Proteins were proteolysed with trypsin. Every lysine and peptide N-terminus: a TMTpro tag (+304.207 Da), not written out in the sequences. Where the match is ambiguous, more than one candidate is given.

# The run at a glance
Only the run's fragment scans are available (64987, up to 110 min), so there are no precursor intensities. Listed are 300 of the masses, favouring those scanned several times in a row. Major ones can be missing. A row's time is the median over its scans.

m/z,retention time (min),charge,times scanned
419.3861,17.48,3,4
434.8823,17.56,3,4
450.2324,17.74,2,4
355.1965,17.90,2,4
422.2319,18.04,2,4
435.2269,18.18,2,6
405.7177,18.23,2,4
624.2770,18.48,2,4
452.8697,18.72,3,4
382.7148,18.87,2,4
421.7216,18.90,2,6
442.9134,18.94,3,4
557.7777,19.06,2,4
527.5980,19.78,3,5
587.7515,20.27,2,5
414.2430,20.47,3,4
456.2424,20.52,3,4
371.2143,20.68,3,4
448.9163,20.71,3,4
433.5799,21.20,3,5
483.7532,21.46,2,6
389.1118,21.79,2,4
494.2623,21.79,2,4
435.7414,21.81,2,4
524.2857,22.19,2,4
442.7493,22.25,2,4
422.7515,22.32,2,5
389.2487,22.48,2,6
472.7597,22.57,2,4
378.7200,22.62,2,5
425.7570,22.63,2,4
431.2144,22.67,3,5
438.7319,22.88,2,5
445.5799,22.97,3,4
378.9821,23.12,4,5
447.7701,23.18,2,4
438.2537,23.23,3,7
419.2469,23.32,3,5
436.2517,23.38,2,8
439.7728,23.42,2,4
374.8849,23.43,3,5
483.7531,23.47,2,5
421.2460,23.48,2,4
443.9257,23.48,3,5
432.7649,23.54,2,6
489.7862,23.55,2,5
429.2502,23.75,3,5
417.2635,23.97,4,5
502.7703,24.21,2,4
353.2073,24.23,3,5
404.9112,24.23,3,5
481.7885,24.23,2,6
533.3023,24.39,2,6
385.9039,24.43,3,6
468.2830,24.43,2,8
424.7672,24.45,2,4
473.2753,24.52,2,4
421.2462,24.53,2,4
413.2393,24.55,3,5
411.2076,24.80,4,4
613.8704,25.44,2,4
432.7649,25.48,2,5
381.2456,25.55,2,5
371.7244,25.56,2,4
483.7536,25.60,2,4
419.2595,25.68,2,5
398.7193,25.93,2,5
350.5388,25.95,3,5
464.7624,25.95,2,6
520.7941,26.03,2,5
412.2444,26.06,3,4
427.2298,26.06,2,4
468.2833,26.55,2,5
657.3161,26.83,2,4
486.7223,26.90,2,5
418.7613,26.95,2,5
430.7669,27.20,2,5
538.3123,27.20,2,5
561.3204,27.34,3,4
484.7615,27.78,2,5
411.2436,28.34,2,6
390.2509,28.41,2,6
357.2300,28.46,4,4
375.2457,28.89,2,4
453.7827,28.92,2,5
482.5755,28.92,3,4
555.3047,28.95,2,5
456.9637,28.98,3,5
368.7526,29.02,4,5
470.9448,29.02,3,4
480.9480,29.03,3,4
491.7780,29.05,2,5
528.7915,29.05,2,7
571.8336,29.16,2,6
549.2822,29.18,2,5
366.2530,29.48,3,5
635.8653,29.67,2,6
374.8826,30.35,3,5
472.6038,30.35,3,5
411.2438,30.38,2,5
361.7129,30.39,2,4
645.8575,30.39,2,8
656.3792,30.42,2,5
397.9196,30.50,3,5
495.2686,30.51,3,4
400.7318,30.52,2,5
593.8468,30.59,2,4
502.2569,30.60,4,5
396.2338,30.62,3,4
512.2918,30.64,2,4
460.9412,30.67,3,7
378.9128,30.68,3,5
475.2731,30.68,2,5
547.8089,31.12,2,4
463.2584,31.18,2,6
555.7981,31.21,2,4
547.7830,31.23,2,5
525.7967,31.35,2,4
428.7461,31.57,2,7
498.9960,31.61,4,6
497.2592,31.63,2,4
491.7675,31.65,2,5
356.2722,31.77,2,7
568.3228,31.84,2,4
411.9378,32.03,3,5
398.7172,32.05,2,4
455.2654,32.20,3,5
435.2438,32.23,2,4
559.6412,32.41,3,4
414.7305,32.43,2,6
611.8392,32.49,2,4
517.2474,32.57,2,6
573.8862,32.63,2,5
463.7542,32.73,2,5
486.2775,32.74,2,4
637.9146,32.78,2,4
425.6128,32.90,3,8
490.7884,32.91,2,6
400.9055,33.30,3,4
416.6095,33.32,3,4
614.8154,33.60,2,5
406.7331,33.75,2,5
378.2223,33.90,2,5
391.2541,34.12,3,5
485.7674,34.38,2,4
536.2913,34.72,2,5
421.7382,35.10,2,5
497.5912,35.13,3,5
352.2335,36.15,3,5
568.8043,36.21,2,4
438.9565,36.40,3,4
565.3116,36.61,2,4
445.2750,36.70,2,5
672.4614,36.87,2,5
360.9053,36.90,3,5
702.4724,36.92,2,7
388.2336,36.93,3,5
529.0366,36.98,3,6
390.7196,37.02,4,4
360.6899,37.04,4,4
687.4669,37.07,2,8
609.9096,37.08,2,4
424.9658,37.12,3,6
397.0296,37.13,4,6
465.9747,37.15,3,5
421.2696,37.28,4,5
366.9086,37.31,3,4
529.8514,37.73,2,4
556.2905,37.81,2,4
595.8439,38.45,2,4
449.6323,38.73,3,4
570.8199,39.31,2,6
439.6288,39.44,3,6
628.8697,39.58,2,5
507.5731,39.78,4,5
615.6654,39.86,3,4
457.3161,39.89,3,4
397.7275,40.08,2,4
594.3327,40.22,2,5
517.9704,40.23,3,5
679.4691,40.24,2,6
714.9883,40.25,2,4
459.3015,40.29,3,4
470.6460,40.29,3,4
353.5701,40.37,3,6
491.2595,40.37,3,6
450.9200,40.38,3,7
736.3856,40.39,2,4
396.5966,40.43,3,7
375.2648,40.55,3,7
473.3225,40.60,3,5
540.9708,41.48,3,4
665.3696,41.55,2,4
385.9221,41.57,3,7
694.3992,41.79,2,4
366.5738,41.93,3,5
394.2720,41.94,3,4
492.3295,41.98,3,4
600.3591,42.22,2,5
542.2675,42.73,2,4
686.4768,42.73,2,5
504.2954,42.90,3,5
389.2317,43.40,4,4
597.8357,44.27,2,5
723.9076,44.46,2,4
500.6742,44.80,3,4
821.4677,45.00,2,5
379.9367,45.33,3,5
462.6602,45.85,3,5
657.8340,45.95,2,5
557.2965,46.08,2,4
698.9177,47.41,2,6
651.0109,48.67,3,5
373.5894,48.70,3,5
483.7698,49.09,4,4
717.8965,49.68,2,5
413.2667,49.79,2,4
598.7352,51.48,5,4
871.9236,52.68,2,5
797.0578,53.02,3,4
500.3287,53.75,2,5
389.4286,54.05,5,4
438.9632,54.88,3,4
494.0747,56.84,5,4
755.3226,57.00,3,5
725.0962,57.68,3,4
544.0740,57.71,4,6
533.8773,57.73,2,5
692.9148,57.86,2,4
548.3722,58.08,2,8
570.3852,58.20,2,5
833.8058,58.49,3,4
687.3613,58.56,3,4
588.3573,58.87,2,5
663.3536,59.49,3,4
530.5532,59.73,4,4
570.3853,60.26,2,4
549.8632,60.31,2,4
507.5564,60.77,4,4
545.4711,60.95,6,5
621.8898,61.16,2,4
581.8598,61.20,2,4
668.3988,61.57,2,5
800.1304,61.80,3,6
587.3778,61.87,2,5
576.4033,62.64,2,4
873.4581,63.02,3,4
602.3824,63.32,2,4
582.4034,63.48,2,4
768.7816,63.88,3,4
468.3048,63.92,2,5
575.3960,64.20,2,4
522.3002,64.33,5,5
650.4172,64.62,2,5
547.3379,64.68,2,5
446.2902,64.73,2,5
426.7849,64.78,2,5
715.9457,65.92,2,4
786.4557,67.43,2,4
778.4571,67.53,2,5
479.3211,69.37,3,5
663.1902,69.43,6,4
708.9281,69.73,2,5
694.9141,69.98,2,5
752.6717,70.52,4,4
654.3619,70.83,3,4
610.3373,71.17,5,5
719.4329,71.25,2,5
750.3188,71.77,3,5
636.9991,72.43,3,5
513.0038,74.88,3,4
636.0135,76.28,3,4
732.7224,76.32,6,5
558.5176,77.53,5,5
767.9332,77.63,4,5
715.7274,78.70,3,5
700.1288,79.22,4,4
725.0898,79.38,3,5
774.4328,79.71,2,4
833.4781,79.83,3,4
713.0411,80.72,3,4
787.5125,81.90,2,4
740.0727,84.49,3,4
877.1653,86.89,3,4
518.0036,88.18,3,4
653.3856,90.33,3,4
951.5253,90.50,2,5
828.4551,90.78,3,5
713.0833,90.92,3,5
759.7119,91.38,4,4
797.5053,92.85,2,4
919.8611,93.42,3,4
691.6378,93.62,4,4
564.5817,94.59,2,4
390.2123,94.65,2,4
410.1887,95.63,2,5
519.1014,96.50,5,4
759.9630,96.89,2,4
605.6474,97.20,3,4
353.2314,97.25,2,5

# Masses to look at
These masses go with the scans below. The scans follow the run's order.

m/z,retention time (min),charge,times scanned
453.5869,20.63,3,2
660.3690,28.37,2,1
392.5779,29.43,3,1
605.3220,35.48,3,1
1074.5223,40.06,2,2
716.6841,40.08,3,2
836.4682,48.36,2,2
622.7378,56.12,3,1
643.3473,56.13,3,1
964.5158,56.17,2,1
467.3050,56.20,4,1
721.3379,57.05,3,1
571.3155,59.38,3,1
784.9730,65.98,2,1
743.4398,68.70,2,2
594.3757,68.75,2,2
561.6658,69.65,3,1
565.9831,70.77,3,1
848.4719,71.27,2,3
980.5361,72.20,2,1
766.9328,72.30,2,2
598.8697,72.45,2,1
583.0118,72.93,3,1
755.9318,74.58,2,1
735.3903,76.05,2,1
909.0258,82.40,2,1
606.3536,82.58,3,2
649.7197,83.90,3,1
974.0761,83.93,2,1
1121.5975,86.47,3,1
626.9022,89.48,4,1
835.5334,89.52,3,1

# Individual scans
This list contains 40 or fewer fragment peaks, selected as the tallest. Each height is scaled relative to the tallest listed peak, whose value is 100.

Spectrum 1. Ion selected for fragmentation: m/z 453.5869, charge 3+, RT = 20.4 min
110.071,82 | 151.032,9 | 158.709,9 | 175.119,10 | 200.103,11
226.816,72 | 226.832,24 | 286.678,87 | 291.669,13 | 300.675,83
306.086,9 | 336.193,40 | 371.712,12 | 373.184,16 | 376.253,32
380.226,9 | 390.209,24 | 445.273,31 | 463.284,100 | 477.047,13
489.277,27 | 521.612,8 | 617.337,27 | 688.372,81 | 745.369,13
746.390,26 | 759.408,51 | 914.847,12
Explained peaks: 175.119 (y1 +R), 390.209 (y3 +QS), 489.277 (y4 +V), 617.337 (y5 +Q), 688.372 (y6 +A), 759.408 (y7 +A), 376.253 (b1 +A), 463.284 (b2 +S), 300.675 (b3^2 +H), 336.193 (b4^2 +A), 371.712 (b5^2 +A), 373.184 (y3-17), 445.273 (b2-18), 291.669 (b3-18^2), 200.103 (internal AQ), 110.071 (imm H)
Proposed peptide: ASHAAQVQSR
Match confidence: 99%

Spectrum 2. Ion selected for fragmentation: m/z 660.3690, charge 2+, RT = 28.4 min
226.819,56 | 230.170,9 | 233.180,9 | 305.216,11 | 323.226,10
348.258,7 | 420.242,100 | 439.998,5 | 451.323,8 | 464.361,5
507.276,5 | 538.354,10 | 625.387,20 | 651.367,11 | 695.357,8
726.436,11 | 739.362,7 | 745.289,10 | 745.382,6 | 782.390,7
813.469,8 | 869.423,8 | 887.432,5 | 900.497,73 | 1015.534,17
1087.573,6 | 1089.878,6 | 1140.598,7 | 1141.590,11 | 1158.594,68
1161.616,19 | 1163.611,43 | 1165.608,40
Explained peaks: 451.323 (y1 +K), 538.354 (y2 +S), 625.387 (y3 +S), 726.436 (y4 +T), 813.469 (y5 +S), 900.497 (y6 +S), 420.242 (b1 +N[Deamidated]), 507.276 (b2 +S), 695.357 (b4 +ST), 782.390 (b5 +S), 869.423 (b6 +S), 651.367 (precursor-18^2), 305.216 (cleaved tag)
Proposed peptide: N[Deamidated]SSTSSK
Match confidence: 99%

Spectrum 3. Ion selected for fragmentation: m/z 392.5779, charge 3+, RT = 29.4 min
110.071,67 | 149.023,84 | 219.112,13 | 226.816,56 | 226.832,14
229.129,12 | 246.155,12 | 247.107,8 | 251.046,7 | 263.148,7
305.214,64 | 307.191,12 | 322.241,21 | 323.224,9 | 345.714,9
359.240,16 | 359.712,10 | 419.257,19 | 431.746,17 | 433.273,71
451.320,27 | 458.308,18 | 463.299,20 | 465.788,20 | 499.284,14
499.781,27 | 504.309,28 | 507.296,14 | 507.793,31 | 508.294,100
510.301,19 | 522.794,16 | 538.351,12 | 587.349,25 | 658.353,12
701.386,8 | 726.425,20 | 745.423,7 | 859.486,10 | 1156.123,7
Explained peaks: 246.155 (y2 +AR), 359.240 (y3 +L), 458.308 (y4 +V), 587.349 (y5 +E), 433.273 (b1 +Q), 359.712 (b3^2 +RE), 465.788 (b5^2 +VL), 229.129 (y2-17), 726.425 (y6-17), 701.386 (b3-17), 305.214 (cleaved tag)
Proposed peptide: QREVLAR
Match confidence: 99%

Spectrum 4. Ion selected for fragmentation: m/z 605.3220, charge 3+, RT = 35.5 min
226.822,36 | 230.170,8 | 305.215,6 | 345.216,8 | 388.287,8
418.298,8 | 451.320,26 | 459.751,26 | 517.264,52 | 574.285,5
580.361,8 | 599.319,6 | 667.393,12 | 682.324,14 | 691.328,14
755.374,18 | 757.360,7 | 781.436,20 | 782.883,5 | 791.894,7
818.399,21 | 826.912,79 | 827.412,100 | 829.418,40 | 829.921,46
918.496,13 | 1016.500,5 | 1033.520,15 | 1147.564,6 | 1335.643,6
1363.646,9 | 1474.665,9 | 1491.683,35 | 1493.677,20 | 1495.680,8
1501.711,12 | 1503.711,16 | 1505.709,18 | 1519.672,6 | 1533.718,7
Explained peaks: 451.320 (y1 +K), 580.361 (y2 +E), 667.393 (y3 +S), 781.436 (y4 +N), 418.298 (b1 +L), 345.216 (b3^2 +RD), 918.496 (b5 +ND), 459.751 (b5^2), 1033.520 (b6 +D), 517.264 (b6^2), 1147.564 (b7 +N), 574.285 (b7^2), 1363.646 (b9 +SE), 682.324 (b9^2), 1016.500 (b6-17), 1335.643 (a9), 599.319 (precursor-18^3), 305.215 (cleaved tag)
Proposed peptide: LRDNDDNSEK
Match confidence: 99%

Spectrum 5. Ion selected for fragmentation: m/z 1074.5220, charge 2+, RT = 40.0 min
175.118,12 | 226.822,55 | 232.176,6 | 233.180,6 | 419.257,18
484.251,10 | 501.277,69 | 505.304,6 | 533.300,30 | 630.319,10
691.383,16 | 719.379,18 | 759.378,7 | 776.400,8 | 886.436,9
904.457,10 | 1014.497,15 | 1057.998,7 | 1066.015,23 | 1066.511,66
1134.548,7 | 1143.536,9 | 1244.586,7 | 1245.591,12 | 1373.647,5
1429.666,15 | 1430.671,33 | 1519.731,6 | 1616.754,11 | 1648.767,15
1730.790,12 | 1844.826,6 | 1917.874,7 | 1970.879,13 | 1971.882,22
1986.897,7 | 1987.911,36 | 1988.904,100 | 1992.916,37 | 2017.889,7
Explained peaks: 175.118 (y1 +R), 501.277 (y5), 630.319 (y6 +E), 886.436 (y8 +QQ), 1014.497 (y9 +Q), 1143.536 (y10 +E), 1244.586 (y11 +T), 1429.666 (y13 +GQ), 419.257 (b1 +N), 533.300 (b2 +N), 719.379 (b3 +W), 776.400 (b4 +G), 904.457 (b5 +Q), 1134.548 (b7 +TE), 484.251 (y5-17), 759.378 (b4-17), 1245.591 (b8-17), 1373.647 (b9-17), 505.304 (a2), 691.383 (a3), 1066.015 (precursor-17^2)
Proposed peptide: NNWGQTEQQQEPSAAR
Match confidence: 99%

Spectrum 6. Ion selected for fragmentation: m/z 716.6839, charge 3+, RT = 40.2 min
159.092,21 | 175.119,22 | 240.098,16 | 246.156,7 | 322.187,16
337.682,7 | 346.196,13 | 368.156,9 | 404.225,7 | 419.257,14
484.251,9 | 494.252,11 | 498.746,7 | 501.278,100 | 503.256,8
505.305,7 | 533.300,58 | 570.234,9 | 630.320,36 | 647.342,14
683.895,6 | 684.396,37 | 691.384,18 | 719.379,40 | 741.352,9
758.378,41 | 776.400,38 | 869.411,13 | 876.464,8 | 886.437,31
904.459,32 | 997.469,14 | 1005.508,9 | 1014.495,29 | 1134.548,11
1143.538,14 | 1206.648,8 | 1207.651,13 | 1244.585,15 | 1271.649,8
Same neutral mass as scan 5, in a different charge state and at about the same time. Recurring here: that scan's b7, y1, y5, y6, y8, y9, y10 and y11.
Explained peaks: 175.119 (y1 +R), 246.156 (y2 +A), 404.225 (y4 +SA), 501.278 (y5 +P), 630.320 (y6 +E), 758.378 (y7 +Q), 886.437 (y8 +Q), 1014.495 (y9 +Q), 1143.538 (y10 +E), 1244.585 (y11 +T), 419.257 (b1 +N), 533.300 (b2 +N), 719.379 (b3 +W), 776.400 (b4 +G), 904.459 (b5 +Q), 1005.508 (b6 +T), 1134.548 (b7 +E), 484.251 (y5-17), 741.352 (y7-17), 869.411 (y8-17), 997.469 (y9-17), 498.746 (y9-18^2), 505.305 (a2), 691.384 (a3), 876.464 (a5), 159.092 (imm W)
Proposed peptide: NNWGQTEQQQEPSAAR
Match confidence: 99%

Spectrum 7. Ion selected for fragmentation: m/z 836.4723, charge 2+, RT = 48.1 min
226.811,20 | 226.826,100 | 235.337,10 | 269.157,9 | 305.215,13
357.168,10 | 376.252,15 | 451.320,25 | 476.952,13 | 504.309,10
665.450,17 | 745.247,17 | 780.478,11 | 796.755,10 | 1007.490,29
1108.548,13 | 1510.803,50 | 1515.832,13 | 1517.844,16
Explained peaks: 451.320 (y1 +K), 665.450 (y3 +TL), 780.478 (y4 +D), 376.252 (b1 +A), 504.309 (b3 +GA), 1007.490 (b8), 1108.548 (b9 +T), 305.215 (cleaved tag)
Proposed peptide: AGASATEDTLK
Match confidence: 99%

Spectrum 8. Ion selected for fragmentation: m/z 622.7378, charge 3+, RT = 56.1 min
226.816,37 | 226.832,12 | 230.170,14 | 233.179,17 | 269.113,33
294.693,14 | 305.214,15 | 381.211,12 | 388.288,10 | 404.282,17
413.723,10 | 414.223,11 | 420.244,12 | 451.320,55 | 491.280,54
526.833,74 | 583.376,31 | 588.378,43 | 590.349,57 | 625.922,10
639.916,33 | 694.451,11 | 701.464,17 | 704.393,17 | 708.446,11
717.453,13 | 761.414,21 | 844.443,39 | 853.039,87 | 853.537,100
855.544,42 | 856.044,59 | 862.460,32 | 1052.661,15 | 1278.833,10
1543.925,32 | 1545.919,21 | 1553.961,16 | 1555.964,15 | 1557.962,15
Explained peaks: 451.320 (y1 +K), 588.378 (y2 +H), 294.693 (y2^2), 701.464 (y3 +L), 404.282 (b1 +V), 1052.661 (b4 +KTD), 526.833 (b4^2), 583.376 (b5^2 +I), 1278.833 (b6 +L), 639.916 (b6^2), 708.446 (b7^2 +H), 305.214 (cleaved tag)
Proposed peptide: VKTDILHK
Match confidence: 99%

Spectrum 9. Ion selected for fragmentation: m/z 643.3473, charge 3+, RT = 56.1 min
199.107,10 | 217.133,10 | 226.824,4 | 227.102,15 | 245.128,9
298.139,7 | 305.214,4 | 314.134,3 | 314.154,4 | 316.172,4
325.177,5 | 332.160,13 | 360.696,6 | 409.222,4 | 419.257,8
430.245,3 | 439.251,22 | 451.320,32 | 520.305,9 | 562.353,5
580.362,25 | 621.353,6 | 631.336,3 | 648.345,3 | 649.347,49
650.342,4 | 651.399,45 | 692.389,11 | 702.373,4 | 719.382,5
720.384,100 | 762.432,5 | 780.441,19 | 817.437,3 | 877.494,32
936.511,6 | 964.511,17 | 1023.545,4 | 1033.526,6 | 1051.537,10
Explained peaks: 451.320 (y1 +K), 580.362 (y2 +E), 651.399 (y3 +A), 780.441 (y4 +E), 877.494 (y5 +P), 439.251 (y5^2), 419.257 (b1 +N), 520.305 (b2 +T), 649.347 (b3 +E), 720.384 (b4 +A), 817.437 (b5 +P), 964.511 (b6 +F), 1051.537 (b7 +S), 562.353 (y2-18), 762.432 (y4-18), 430.245 (y5-18^2), 631.336 (b3-18), 702.373 (b4-18), 1033.526 (b7-18), 621.353 (a3), 692.389 (a4), 936.511 (a6), 1023.545 (a7), 199.107 (internal PE-28), 217.133 (internal PF-28), 227.102 (internal PE), 245.128 (internal PF), 298.139 (internal EAP), 314.134 (internal SPE), 332.160 (internal PFS), 305.214 (cleaved tag)
Proposed peptide: NTEAPFSPEAEK
Match confidence: 99%

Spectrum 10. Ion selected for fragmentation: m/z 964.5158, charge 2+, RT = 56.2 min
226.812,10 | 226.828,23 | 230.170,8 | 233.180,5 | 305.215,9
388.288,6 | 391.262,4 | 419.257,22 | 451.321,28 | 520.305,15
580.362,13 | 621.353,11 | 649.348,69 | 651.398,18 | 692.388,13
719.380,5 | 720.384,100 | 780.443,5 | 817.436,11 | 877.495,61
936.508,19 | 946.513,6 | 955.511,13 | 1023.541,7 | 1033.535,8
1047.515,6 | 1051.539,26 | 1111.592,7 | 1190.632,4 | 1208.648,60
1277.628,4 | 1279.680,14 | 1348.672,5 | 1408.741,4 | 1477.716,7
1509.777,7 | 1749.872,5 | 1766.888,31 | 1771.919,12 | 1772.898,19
The same neutral mass as scan 9, at another charge and at about the same time. The peaks in common include that scan's b4, b5, b7, y1, y2, y3, y4 and y5.
Explained peaks: 451.321 (y1 +K), 580.362 (y2 +E), 651.398 (y3 +A), 780.443 (y4 +E), 877.495 (y5 +P), 1111.592 (y7 +FS), 1208.648 (y8 +P), 1279.680 (y9 +A), 1509.777 (y11 +TE), 419.257 (b1 +N), 520.305 (b2 +T), 649.348 (b3 +E), 720.384 (b4 +A), 817.436 (b5 +P), 1051.539 (b7 +FS), 1277.628 (b9 +PE), 1348.672 (b10 +A), 1477.716 (b11 +E), 1190.632 (y8-18), 1033.535 (b7-18), 391.262 (a1), 621.353 (a3), 692.388 (a4), 1023.541 (a7), 955.511 (precursor-18^2), 305.215 (cleaved tag)
Proposed peptide: NTEAPFSPEAEK
Match confidence: 99%

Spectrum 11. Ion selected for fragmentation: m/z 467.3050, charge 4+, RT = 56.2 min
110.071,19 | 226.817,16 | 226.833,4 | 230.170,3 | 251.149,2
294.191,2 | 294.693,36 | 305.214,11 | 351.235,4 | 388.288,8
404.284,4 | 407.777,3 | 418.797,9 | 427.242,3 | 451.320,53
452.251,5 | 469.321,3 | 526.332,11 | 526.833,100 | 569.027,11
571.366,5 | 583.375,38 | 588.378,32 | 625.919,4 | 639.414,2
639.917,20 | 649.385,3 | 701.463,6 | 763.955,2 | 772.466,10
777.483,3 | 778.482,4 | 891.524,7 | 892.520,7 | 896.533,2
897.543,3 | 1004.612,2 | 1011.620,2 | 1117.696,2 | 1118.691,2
Same neutral mass as scan 8, in a different charge state and at about the same time. The peaks in common include scan 8's b1, b4^2, b5^2, b6^2, y1, y2, y2^2 and y3.
Explained peaks: 451.320 (y1 +K), 588.378 (y2 +H), 294.693 (y2^2), 701.463 (y3 +L), 351.235 (y3^2), 407.777 (y4^2 +I), 404.284 (b1 +V), 418.797 (b2^2 +K), 469.321 (b3^2 +T), 526.833 (b4^2 +D), 583.375 (b5^2 +I), 639.917 (b6^2 +L), 251.149 (internal LH), 649.385 (internal KTD), 110.071 (imm H), 305.214 (cleaved tag)
Proposed peptide: VKTDILHK
Match confidence: 99%

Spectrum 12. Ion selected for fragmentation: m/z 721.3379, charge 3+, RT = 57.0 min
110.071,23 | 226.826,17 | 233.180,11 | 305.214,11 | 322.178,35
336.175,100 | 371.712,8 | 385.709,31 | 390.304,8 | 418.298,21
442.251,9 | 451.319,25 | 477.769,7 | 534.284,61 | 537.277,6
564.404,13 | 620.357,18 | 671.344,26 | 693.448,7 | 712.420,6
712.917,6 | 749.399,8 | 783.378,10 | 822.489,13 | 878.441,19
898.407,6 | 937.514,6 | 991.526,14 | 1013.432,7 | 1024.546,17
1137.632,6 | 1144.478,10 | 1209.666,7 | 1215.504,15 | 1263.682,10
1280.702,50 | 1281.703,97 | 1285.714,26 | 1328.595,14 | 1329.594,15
Explained peaks: 537.277 (y5), 534.284 (b3 +GGD), 671.344 (b4 +H), 336.175 (b4^2), 385.709 (b5^2 +V), 442.251 (b6^2 +I), 477.769 (b7^2 +A), 783.378 (y7-64), 898.407 (y8-64), 1013.432 (y9-64), 1144.478 (y10-64), 1215.504 (y11-64), 1328.595 (y12-64), 110.071 (imm H), 305.214 (cleaved tag), 1329.594 (y12-64 13C)
Proposed peptide: GGDHVIAMDDM[Oxidation]YGGTFR
Match confidence: 60%
Could also be: GGDHVIAM[Oxidation]DDMYGGTFR, 30%
Too few site-determining ions to place the modification firmly.
Further peaks fit a co-eluting peptide: LSDEELK (2+), giving 451.319 (y1), 564.404 (y2), 620.357 (b3), 693.448 (y3), 749.399 (b4), 822.489 (y4), 878.441 (b5), 937.514 (y5), 991.526 (b6), 1024.546 (y6)

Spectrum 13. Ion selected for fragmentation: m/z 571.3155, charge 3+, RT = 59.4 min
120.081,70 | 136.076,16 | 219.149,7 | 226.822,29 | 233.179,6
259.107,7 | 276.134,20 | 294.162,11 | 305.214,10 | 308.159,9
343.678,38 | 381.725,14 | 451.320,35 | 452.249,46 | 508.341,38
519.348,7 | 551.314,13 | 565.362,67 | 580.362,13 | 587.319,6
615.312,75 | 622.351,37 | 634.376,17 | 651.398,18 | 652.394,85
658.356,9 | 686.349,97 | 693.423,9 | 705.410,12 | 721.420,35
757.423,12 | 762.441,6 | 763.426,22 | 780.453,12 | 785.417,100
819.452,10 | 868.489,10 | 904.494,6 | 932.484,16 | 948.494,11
Explained peaks: 451.320 (y1 +K), 508.341 (y2 +G), 565.362 (y3 +G), 652.394 (y4 +S), 780.453 (y5 +Q), 452.249 (b1 +M[Oxidation]), 615.312 (b2 +Y), 686.349 (b3 +A), 785.417 (b4 +V), 932.484 (b5 +F), 762.441 (y5-18), 763.426 (y5-17), 381.725 (y5-18^2), 551.314 (b2-64), 622.351 (b3-64), 721.420 (b4-64), 868.489 (b5-64), 587.319 (a2), 658.356 (a3), 757.423 (a4), 904.494 (a5), 276.134 (internal FQ), 120.081 (imm F), 136.076 (imm Y), 305.214 (cleaved tag)
Proposed peptide: M[Oxidation]YAVFQSGGK
Match confidence: 99%

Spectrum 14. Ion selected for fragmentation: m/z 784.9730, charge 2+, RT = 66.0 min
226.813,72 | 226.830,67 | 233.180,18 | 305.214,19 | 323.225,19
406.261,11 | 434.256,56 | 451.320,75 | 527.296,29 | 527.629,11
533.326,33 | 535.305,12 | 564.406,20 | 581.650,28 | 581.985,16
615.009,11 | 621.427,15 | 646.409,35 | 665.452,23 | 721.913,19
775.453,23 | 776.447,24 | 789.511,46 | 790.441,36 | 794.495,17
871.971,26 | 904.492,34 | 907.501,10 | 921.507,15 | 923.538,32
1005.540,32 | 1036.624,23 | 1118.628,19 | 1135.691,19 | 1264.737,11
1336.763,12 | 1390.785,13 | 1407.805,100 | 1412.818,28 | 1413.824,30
Explained peaks: 451.320 (y1 +K), 564.406 (y2 +L), 665.452 (y3 +T), 794.495 (y4 +E), 923.538 (y5 +E), 1036.624 (y6 +I), 1135.691 (y7 +V), 434.256 (b1 +E), 533.326 (b2 +V), 646.409 (b3 +I), 775.453 (b4 +E), 904.492 (b5 +E), 1005.540 (b6 +T), 1118.628 (b7 +L), 406.261 (a1), 305.214 (cleaved tag)
Proposed peptide: EVIEETLK
Match confidence: 99%

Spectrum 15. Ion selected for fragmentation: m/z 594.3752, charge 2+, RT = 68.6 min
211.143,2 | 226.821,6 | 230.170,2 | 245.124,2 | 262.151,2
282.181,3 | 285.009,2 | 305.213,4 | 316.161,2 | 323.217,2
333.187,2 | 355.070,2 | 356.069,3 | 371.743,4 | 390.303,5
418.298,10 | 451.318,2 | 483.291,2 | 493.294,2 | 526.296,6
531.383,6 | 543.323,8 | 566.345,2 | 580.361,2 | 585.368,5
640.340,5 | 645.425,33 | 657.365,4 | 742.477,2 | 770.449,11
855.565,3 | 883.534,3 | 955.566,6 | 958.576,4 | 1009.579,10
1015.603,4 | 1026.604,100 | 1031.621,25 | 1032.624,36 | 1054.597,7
Explained peaks: 262.151 (y2 +SR), 333.187 (y3 +A), 543.323 (y5 +PL), 657.365 (y6 +N), 770.449 (y7 +L), 418.298 (b1 +I), 531.383 (b2 +L), 645.425 (b3 +N), 742.477 (b4 +P), 855.565 (b5 +L), 245.124 (y2-17), 316.161 (y3-17), 526.296 (y5-17), 640.340 (y6-17), 390.303 (a1), 585.368 (precursor-18^2), 282.181 (internal PLA), 305.213 (cleaved tag)
Proposed peptide: ILNPLASR
Match confidence: 99%

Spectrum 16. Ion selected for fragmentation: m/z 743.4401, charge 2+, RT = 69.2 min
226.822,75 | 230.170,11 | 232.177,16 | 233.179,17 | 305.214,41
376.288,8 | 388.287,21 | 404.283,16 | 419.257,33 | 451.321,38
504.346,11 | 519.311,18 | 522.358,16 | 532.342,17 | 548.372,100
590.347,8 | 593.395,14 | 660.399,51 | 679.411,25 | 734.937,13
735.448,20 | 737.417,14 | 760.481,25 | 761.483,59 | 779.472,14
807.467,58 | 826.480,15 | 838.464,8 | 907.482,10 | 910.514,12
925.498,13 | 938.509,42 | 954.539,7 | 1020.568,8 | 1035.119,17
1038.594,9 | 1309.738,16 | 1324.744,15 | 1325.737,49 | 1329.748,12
Explained peaks: 451.321 (y1 +K), 548.372 (y2 +P), 679.411 (y3 +M), 826.480 (y4 +F), 954.539 (y5 +Q), 419.257 (b1 +N), 532.342 (b2 +L), 660.399 (b3 +Q), 807.467 (b4 +F), 938.509 (b5 +M), 504.346 (a2), 779.472 (a4), 910.514 (a5), 305.214 (cleaved tag)
Proposed peptide: NLQFMPK
Match confidence: 99%

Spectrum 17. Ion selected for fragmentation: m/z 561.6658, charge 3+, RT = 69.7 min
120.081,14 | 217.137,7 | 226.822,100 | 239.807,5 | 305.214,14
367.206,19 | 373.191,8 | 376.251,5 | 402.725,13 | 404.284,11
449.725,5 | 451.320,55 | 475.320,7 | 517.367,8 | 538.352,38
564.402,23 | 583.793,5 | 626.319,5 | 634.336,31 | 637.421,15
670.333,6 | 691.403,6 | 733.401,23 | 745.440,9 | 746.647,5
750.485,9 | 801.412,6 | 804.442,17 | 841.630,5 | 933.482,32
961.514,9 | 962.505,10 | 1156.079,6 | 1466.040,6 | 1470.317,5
Explained peaks: 451.320 (y1 +K), 538.352 (y2 +S), 637.421 (y3 +V), 634.336 (b3 +EAE), 733.401 (b4 +V), 804.442 (b5 +A), 933.482 (b6 +E), 305.214 (cleaved tag)
Proposed peptide: EAEVAELVSK
Match confidence: 98%

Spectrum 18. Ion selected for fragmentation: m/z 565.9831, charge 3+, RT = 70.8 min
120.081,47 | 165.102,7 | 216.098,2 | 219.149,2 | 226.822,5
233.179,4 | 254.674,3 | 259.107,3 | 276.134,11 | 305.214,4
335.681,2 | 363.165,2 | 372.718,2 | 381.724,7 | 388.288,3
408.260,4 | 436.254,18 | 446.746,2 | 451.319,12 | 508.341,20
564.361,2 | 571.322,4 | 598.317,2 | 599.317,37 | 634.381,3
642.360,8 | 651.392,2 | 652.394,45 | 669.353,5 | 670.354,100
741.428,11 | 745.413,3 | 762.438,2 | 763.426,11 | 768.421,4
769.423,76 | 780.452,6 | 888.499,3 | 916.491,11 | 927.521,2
Relative to scan 13, this peptide measures about 16.00 Da lighter. The peaks in common include that scan's y1, y2, y4 and y5. Moved by the same mass: scan 13's b1 to 436.254, b2 to 599.317, b3 to 670.354, b4 to 769.423, b5 to 916.491.
Explained peaks: 451.319 (y1 +K), 508.341 (y2 +G), 254.674 (y2^2), 652.394 (y4 +SG), 780.452 (y5 +Q), 927.521 (y6 +F), 436.254 (b1 +M), 599.317 (b2 +Y), 670.354 (b3 +A), 769.423 (b4 +V), 916.491 (b5 +F), 634.381 (y4-18), 762.438 (y5-18), 763.426 (y5-17), 381.724 (y5-18^2), 408.260 (a1), 571.322 (a2), 642.360 (a3), 741.428 (a4), 888.499 (a5), 216.098 (internal QS), 276.134 (internal FQ), 363.165 (internal FQS), 120.081 (imm F), 305.214 (cleaved tag)
Proposed peptide: MYAVFQSGGK
Match confidence: 99%

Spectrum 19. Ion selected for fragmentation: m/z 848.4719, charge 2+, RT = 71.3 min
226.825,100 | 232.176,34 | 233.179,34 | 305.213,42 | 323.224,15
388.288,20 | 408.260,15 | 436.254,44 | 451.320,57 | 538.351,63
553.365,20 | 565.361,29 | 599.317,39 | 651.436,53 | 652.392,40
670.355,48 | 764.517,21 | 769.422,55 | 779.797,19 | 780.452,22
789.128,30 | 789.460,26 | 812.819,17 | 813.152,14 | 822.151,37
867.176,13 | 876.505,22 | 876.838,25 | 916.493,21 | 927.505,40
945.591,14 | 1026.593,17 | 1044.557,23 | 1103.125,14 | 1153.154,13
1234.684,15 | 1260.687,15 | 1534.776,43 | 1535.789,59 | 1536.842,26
The same neutral mass as scan 18, in a different charge state. The peaks in common include scan 18's b1, b2, b3, b4, b5, y1, y4 and y5.
Explained peaks: 451.320 (y1 +K), 565.361 (y3 +GG), 652.392 (y4 +S), 780.452 (y5 +Q), 1026.593 (y7 +VF), 1260.687 (y9 +YA), 436.254 (b1 +M), 599.317 (b2 +Y), 670.355 (b3 +A), 769.422 (b4 +V), 916.493 (b5 +F), 1044.557 (b6 +Q), 408.260 (a1), 305.213 (cleaved tag)
Proposed peptide: MYAVFQSGGK
Match confidence: 99%

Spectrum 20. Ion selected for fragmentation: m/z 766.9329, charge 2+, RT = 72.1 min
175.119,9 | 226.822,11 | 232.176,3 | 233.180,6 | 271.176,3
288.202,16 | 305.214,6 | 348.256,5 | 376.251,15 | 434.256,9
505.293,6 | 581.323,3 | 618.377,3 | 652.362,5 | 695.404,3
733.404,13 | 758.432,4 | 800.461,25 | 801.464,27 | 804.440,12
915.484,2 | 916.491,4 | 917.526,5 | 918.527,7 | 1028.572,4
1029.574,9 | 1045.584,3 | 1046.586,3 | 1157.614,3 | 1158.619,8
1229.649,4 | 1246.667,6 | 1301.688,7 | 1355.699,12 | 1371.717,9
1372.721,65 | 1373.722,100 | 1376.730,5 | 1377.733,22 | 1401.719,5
Explained peaks: 175.119 (y1 +R), 288.202 (y2 +I), 800.461 (y7), 915.484 (y8 +D), 1028.572 (y9 +L), 1157.614 (y10 +E), 376.251 (b1 +A), 505.293 (b2 +E), 618.377 (b3 +L), 733.404 (b4 +D), 804.440 (b5 +A), 917.526 (b6 +L), 1045.584 (b7 +Q), 271.176 (y2-17), 348.256 (a1), 305.214 (cleaved tag), 1046.586 (b7 13C)
Proposed peptide: AELDALQAEIR
Match confidence: 99%

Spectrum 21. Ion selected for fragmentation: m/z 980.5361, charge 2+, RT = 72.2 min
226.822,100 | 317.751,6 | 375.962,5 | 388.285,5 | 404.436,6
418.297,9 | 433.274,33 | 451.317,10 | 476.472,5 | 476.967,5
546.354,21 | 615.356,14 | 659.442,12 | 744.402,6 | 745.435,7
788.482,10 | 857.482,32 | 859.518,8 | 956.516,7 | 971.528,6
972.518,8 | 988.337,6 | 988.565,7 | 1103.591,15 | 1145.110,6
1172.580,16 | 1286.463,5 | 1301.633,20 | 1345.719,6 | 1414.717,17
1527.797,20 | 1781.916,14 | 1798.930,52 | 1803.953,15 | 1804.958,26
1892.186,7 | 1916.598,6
Explained peaks: 615.356 (y5), 744.402 (y6 +E), 857.482 (y7 +L), 972.518 (y8 +D), 1172.580 (y10 +AE), 1301.633 (y11 +E), 1414.717 (y12 +L), 1527.797 (y13 +L), 433.274 (b1 +Q), 546.354 (b2 +L), 659.442 (b3 +L), 788.482 (b4 +E), 859.518 (b5 +A), 988.565 (b6 +E), 1103.591 (b7 +D), 1345.719 (b9 +LE), 971.528 (precursor-18^2)
Proposed peptide: QLLEAEDLEIQAQR
Match confidence: 99%

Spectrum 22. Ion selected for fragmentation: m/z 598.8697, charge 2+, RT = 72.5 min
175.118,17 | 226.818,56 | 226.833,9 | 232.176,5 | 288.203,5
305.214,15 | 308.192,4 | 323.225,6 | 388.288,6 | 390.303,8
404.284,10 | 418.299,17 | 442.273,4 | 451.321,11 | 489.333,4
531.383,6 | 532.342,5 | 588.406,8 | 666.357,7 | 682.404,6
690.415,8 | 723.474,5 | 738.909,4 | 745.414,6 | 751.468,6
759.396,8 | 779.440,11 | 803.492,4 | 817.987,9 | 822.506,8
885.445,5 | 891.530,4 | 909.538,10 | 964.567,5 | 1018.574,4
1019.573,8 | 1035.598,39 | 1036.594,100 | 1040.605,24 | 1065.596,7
Explained peaks: 175.118 (y1 +R), 288.203 (y2 +L), 666.357 (y6), 779.440 (y7 +L), 418.299 (b1 +L), 531.383 (b2 +L), 588.406 (b3 +G), 751.468 (b4 +Y), 822.506 (b5 +A), 909.538 (b6 +S), 891.530 (b6-18), 390.303 (a1), 723.474 (a4), 305.214 (cleaved tag)
Proposed peptide: LLGYASLR
Match confidence: 99%

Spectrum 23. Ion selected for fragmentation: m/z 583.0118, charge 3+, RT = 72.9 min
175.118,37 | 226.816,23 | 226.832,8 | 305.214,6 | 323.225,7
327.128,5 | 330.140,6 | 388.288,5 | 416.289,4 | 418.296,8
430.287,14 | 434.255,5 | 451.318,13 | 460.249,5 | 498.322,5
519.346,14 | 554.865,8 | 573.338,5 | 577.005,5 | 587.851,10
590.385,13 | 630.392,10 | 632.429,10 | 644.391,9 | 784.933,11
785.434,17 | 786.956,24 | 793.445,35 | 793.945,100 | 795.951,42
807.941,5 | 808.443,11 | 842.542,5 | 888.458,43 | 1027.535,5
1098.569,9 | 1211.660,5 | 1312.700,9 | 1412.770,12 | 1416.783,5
Explained peaks: 175.118 (y1 +R), 460.249 (y4 +LGD), 573.338 (y5 +L), 888.458 (y8 +PSM), 418.296 (b1 +L), 519.346 (b2 +T), 632.429 (b3 +I), 430.287 (b5^2 +AR), 587.851 (b8^2 +PSM), 644.391 (b9^2 +L), 786.956 (b12^2 +LGD), 330.140 (y3-17), 1027.535 (y9-17), 1098.569 (y10-17), 1211.660 (y11-17), 1312.700 (y12-17), 842.542 (b5-17), 577.005 (precursor-18^3), 305.214 (cleaved tag)
Proposed peptide: LTIARPSMLLGDR
Match confidence: 99%

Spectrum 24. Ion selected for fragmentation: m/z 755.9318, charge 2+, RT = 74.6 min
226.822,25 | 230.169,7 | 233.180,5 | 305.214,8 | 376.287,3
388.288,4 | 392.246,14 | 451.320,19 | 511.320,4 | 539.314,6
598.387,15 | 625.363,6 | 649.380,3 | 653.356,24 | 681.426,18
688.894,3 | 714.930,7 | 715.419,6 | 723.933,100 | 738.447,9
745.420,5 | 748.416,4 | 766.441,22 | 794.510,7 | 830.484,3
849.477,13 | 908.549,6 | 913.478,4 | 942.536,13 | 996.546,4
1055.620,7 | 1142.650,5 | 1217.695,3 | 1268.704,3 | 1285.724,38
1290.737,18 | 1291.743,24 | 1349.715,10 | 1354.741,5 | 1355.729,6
Explained peaks: 451.320 (y1 +K), 598.387 (y2 +F), 745.420 (y3 +M[Oxidation]), 392.246 (b1 +S), 539.314 (b2 +F), 653.356 (b3 +N), 766.441 (b4 +L), 913.478 (b5 +M[Oxidation]), 681.426 (y3-64), 794.510 (y4-64), 908.549 (y5-64), 1055.620 (y6-64), 849.477 (b5-64), 996.546 (b6-64), 511.320 (a2), 625.363 (a3), 738.447 (a4), 723.933 (precursor-64^2), 305.214 (cleaved tag)
Proposed peptide: SFNLM[Oxidation]FK
Match confidence: 99%

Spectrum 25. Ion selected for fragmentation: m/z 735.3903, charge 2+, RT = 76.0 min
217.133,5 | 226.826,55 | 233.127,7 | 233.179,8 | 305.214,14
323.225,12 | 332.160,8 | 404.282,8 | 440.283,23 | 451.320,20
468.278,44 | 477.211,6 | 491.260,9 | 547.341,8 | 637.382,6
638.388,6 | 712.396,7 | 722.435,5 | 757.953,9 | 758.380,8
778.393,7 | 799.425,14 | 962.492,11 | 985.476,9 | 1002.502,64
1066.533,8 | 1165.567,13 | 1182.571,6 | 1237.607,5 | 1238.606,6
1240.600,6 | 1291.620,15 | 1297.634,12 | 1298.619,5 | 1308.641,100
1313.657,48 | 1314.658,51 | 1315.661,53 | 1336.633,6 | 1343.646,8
Explained peaks: 758.380 (y6), 1002.502 (y8 +PF), 468.278 (b1 +Y), 712.396 (b3 +PF), 799.425 (b4 +S), 962.492 (b5 +Y), 1182.571 (b7 +YG), 491.260 (y4-17), 985.476 (y8-17), 440.283 (a1), 332.160 (internal PFS), 305.214 (cleaved tag)
Proposed peptide: YPFSYYGLR
Match confidence: 99%

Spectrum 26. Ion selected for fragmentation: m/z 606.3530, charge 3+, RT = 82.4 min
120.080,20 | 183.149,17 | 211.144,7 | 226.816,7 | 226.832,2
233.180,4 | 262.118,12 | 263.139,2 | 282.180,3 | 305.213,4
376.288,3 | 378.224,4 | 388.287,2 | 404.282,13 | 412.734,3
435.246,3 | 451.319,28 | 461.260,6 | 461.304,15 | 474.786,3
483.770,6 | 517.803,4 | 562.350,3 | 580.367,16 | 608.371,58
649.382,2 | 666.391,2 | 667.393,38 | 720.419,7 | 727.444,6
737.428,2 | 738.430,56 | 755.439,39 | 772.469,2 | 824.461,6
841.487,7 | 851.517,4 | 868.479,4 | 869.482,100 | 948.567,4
Explained peaks: 451.319 (y1 +K), 580.367 (y2 +E), 667.393 (y3 +S), 738.430 (y4 +A), 851.517 (y5 +I), 948.567 (y6 +P), 474.786 (y6^2), 404.282 (b1 +V), 461.304 (b2 +G), 608.371 (b3 +F), 755.439 (b4 +F), 869.482 (b5 +N), 562.350 (y2-18), 649.382 (y3-18), 720.419 (y4-18), 737.428 (b4-18), 376.288 (a1), 727.444 (a4), 841.487 (a5), 183.149 (internal PI-28), 211.144 (internal PI), 262.118 (internal FN), 282.180 (internal PIA), 120.080 (imm F), 305.213 (cleaved tag)
Proposed peptide: VGFFNPIASEK
Match confidence: 99%

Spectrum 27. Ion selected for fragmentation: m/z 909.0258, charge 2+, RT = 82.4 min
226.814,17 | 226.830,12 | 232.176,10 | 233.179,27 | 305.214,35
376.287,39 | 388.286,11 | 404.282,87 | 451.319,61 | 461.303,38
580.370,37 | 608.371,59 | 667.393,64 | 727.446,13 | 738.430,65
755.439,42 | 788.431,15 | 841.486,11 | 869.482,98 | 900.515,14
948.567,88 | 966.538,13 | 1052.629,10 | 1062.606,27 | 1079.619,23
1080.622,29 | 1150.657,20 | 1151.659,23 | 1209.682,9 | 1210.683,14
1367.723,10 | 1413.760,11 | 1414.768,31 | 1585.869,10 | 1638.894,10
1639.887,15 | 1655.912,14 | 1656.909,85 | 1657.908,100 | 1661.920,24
The same neutral mass as scan 26, in a different charge state and at about the same time. The peaks in common include that scan's b2, b3, b4, b5, y1, y3, y4 and y6.
Explained peaks: 451.319 (y1 +K), 667.393 (y3 +SE), 738.430 (y4 +A), 948.567 (y6 +PI), 1062.606 (y7 +N), 1209.682 (y8 +F), 1413.760 (y10 +GF), 404.282 (b1 +V), 461.303 (b2 +G), 608.371 (b3 +F), 755.439 (b4 +F), 869.482 (b5 +N), 966.538 (b6 +P), 1079.619 (b7 +I), 1150.657 (b8 +A), 376.287 (a1), 727.446 (a4), 841.486 (a5), 900.515 (precursor-17^2), 305.214 (cleaved tag), 1080.622 (b7 13C), 1151.659 (b8 13C), 1210.683 (y8 13C)
Proposed peptide: VGFFNPIASEK
Match confidence: 99%

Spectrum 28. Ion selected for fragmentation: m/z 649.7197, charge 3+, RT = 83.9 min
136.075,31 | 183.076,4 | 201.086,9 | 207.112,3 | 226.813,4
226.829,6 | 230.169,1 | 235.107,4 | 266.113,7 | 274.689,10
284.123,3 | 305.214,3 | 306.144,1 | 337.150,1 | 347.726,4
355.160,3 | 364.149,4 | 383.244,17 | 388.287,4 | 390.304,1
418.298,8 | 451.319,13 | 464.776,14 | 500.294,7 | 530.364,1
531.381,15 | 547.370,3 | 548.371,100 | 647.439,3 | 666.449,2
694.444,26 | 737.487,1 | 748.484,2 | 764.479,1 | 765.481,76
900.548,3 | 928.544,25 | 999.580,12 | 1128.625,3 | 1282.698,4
Explained peaks: 451.319 (y1 +K), 548.371 (y2 +P), 274.689 (y2^2), 647.439 (y3 +V), 748.484 (y4 +T), 418.298 (b1 +L), 531.381 (b2 +L), 694.444 (b3 +Y), 765.481 (b4 +A), 928.544 (b5 +Y), 999.580 (b6 +A), 1128.625 (b7 +E), 530.364 (y2-18), 1282.698 (b9-18), 390.304 (a1), 666.449 (a3), 737.487 (a4), 900.548 (a5), 183.076 (internal AE-18), 201.086 (internal AE), 207.112 (internal YA-28), 235.107 (internal YA), 306.144 (internal AYA), 364.149 (internal YAE), 136.075 (imm Y), 305.214 (cleaved tag)
Proposed peptide: LLYAYAEATVPK
Match confidence: 99%

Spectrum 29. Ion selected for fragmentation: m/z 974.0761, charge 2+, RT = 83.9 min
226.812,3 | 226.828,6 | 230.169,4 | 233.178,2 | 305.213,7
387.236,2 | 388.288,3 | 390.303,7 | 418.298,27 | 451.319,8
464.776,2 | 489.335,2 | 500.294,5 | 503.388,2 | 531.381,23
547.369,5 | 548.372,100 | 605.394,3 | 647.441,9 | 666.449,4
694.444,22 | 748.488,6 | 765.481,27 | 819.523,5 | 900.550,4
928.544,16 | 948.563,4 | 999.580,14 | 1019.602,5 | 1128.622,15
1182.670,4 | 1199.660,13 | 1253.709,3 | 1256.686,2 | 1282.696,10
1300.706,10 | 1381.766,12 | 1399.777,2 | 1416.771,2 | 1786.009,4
Same neutral mass as scan 28, in a different charge state and at about the same time. Shared peaks include scan 28's b4, b5, b6, b7, y1, y2, y3 and y4.
Explained peaks: 451.319 (y1 +K), 548.372 (y2 +P), 647.441 (y3 +V), 748.488 (y4 +T), 819.523 (y5 +A), 948.563 (y6 +E), 1019.602 (y7 +A), 1182.670 (y8 +Y), 1253.709 (y9 +A), 1416.771 (y10 +Y), 418.298 (b1 +L), 531.381 (b2 +L), 694.444 (b3 +Y), 765.481 (b4 +A), 928.544 (b5 +Y), 999.580 (b6 +A), 1128.622 (b7 +E), 1199.660 (b8 +A), 1300.706 (b9 +T), 1399.777 (b10 +V), 1282.696 (b9-18), 1381.766 (b10-18), 390.303 (a1), 503.388 (a2), 666.449 (a3), 900.550 (a5), 305.213 (cleaved tag)
Proposed peptide: LLYAYAEATVPK
Match confidence: 99%

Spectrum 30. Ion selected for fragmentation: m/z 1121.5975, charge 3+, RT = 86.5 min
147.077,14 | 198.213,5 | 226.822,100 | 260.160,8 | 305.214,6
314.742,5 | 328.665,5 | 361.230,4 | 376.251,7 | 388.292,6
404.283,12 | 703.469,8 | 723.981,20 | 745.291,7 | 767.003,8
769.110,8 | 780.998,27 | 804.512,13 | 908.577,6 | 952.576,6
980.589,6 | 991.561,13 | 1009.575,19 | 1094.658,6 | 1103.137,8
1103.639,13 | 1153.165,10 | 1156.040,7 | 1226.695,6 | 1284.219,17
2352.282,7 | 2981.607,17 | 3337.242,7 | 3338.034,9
Explained peaks: 147.077 (y1 +Q), 260.160 (y2 +I), 404.283 (b1 +V), 703.469 (b4 +LSV), 804.512 (b5 +T), 723.981 (b8^2 +PIK), 780.998 (b9^2 +N), 980.589 (b14^2), 1103.137 (b16^2 +MN), 305.214 (cleaved tag), 1103.639 (b16^2 13C)
Proposed peptide: VLSVTPIKNPTGSGMNVFDYSSEAIQ
Match confidence: 90%

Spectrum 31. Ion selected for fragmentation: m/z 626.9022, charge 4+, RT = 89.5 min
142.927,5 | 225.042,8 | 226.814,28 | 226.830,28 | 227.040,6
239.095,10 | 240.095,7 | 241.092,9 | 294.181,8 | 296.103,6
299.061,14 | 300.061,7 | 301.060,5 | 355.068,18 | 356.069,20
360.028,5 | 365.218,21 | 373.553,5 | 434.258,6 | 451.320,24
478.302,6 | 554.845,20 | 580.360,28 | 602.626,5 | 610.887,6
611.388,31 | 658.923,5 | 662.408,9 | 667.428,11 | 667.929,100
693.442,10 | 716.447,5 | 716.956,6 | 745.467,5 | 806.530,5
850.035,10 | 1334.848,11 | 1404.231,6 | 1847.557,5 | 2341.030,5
Explained peaks: 451.320 (y1 +K), 580.360 (y2 +E), 693.442 (y3 +L), 806.530 (y4 +L), 434.258 (b1 +E), 554.845 (b4^2 +IKE), 611.388 (b5^2 +L), 1334.848 (b6 +L), 667.929 (b6^2), 716.447 (b7^2 +P), 850.035 (b10^2 +PVA), 658.923 (b6-18^2), 294.181 (internal PPV), 365.218 (internal PPVA), 478.302 (internal PPVAL)
Proposed peptide: EIKELLPPVALLEK
Match confidence: 99%

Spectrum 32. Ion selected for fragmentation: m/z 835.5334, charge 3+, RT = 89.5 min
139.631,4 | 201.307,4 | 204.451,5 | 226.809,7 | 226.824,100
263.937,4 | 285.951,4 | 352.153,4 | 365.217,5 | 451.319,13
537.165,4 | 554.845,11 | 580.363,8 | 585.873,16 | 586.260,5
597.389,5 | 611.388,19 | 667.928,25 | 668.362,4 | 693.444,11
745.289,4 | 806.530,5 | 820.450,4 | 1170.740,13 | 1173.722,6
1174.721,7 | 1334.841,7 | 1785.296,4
The same neutral mass as scan 31, in a different charge state and at about the same time. Shared peaks include that scan's b4^2, b5^2, b6, b6^2, y1, y2, y3 and y4.
Explained peaks: 451.319 (y1 +K), 580.363 (y2 +E), 693.444 (y3 +L), 806.530 (y4 +L), 1170.740 (y8), 585.873 (y8^2), 554.845 (b4^2), 611.388 (b5^2 +L), 1334.841 (b6 +L), 667.928 (b6^2), 365.217 (internal PPVA)
Proposed peptide: EIKELLPPVALLEK
Match confidence: 99%

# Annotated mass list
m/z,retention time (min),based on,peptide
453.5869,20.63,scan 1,ASHAAQVQSR
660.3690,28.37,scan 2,N[Deamidated]SSTSSK
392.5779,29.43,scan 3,QREVLAR
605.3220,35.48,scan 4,LRDNDDNSEK
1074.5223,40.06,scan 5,NNWGQTEQQQEPSAAR
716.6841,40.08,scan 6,NNWGQTEQQQEPSAAR
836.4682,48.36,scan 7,AGASATEDTLK
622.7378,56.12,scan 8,VKTDILHK
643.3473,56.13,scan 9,NTEAPFSPEAEK
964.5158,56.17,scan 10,NTEAPFSPEAEK
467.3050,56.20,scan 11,VKTDILHK
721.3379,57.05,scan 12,GGDHVIAMDDM[Oxidation]YGGTFR (site uncertain)
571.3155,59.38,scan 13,M[Oxidation]YAVFQSGGK
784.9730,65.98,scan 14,EVIEETLK
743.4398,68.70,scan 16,NLQFMPK
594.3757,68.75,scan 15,ILNPLASR
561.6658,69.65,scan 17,EAEVAELVSK
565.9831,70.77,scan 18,MYAVFQSGGK
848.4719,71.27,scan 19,MYAVFQSGGK
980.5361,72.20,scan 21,QLLEAEDLEIQAQR
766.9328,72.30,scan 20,AELDALQAEIR
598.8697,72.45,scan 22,LLGYASLR
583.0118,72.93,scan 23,LTIARPSMLLGDR
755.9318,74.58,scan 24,SFNLM[Oxidation]FK
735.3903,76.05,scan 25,YPFSYYGLR
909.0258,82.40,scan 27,VGFFNPIASEK
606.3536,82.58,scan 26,VGFFNPIASEK
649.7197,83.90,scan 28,LLYAYAEATVPK
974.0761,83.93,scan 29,LLYAYAEATVPK
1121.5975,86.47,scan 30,VLSVTPIKNPTGSGMNVFDYSSEAIQ
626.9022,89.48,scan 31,EIKELLPPVALLEK
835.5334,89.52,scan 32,EIKELLPPVALLEK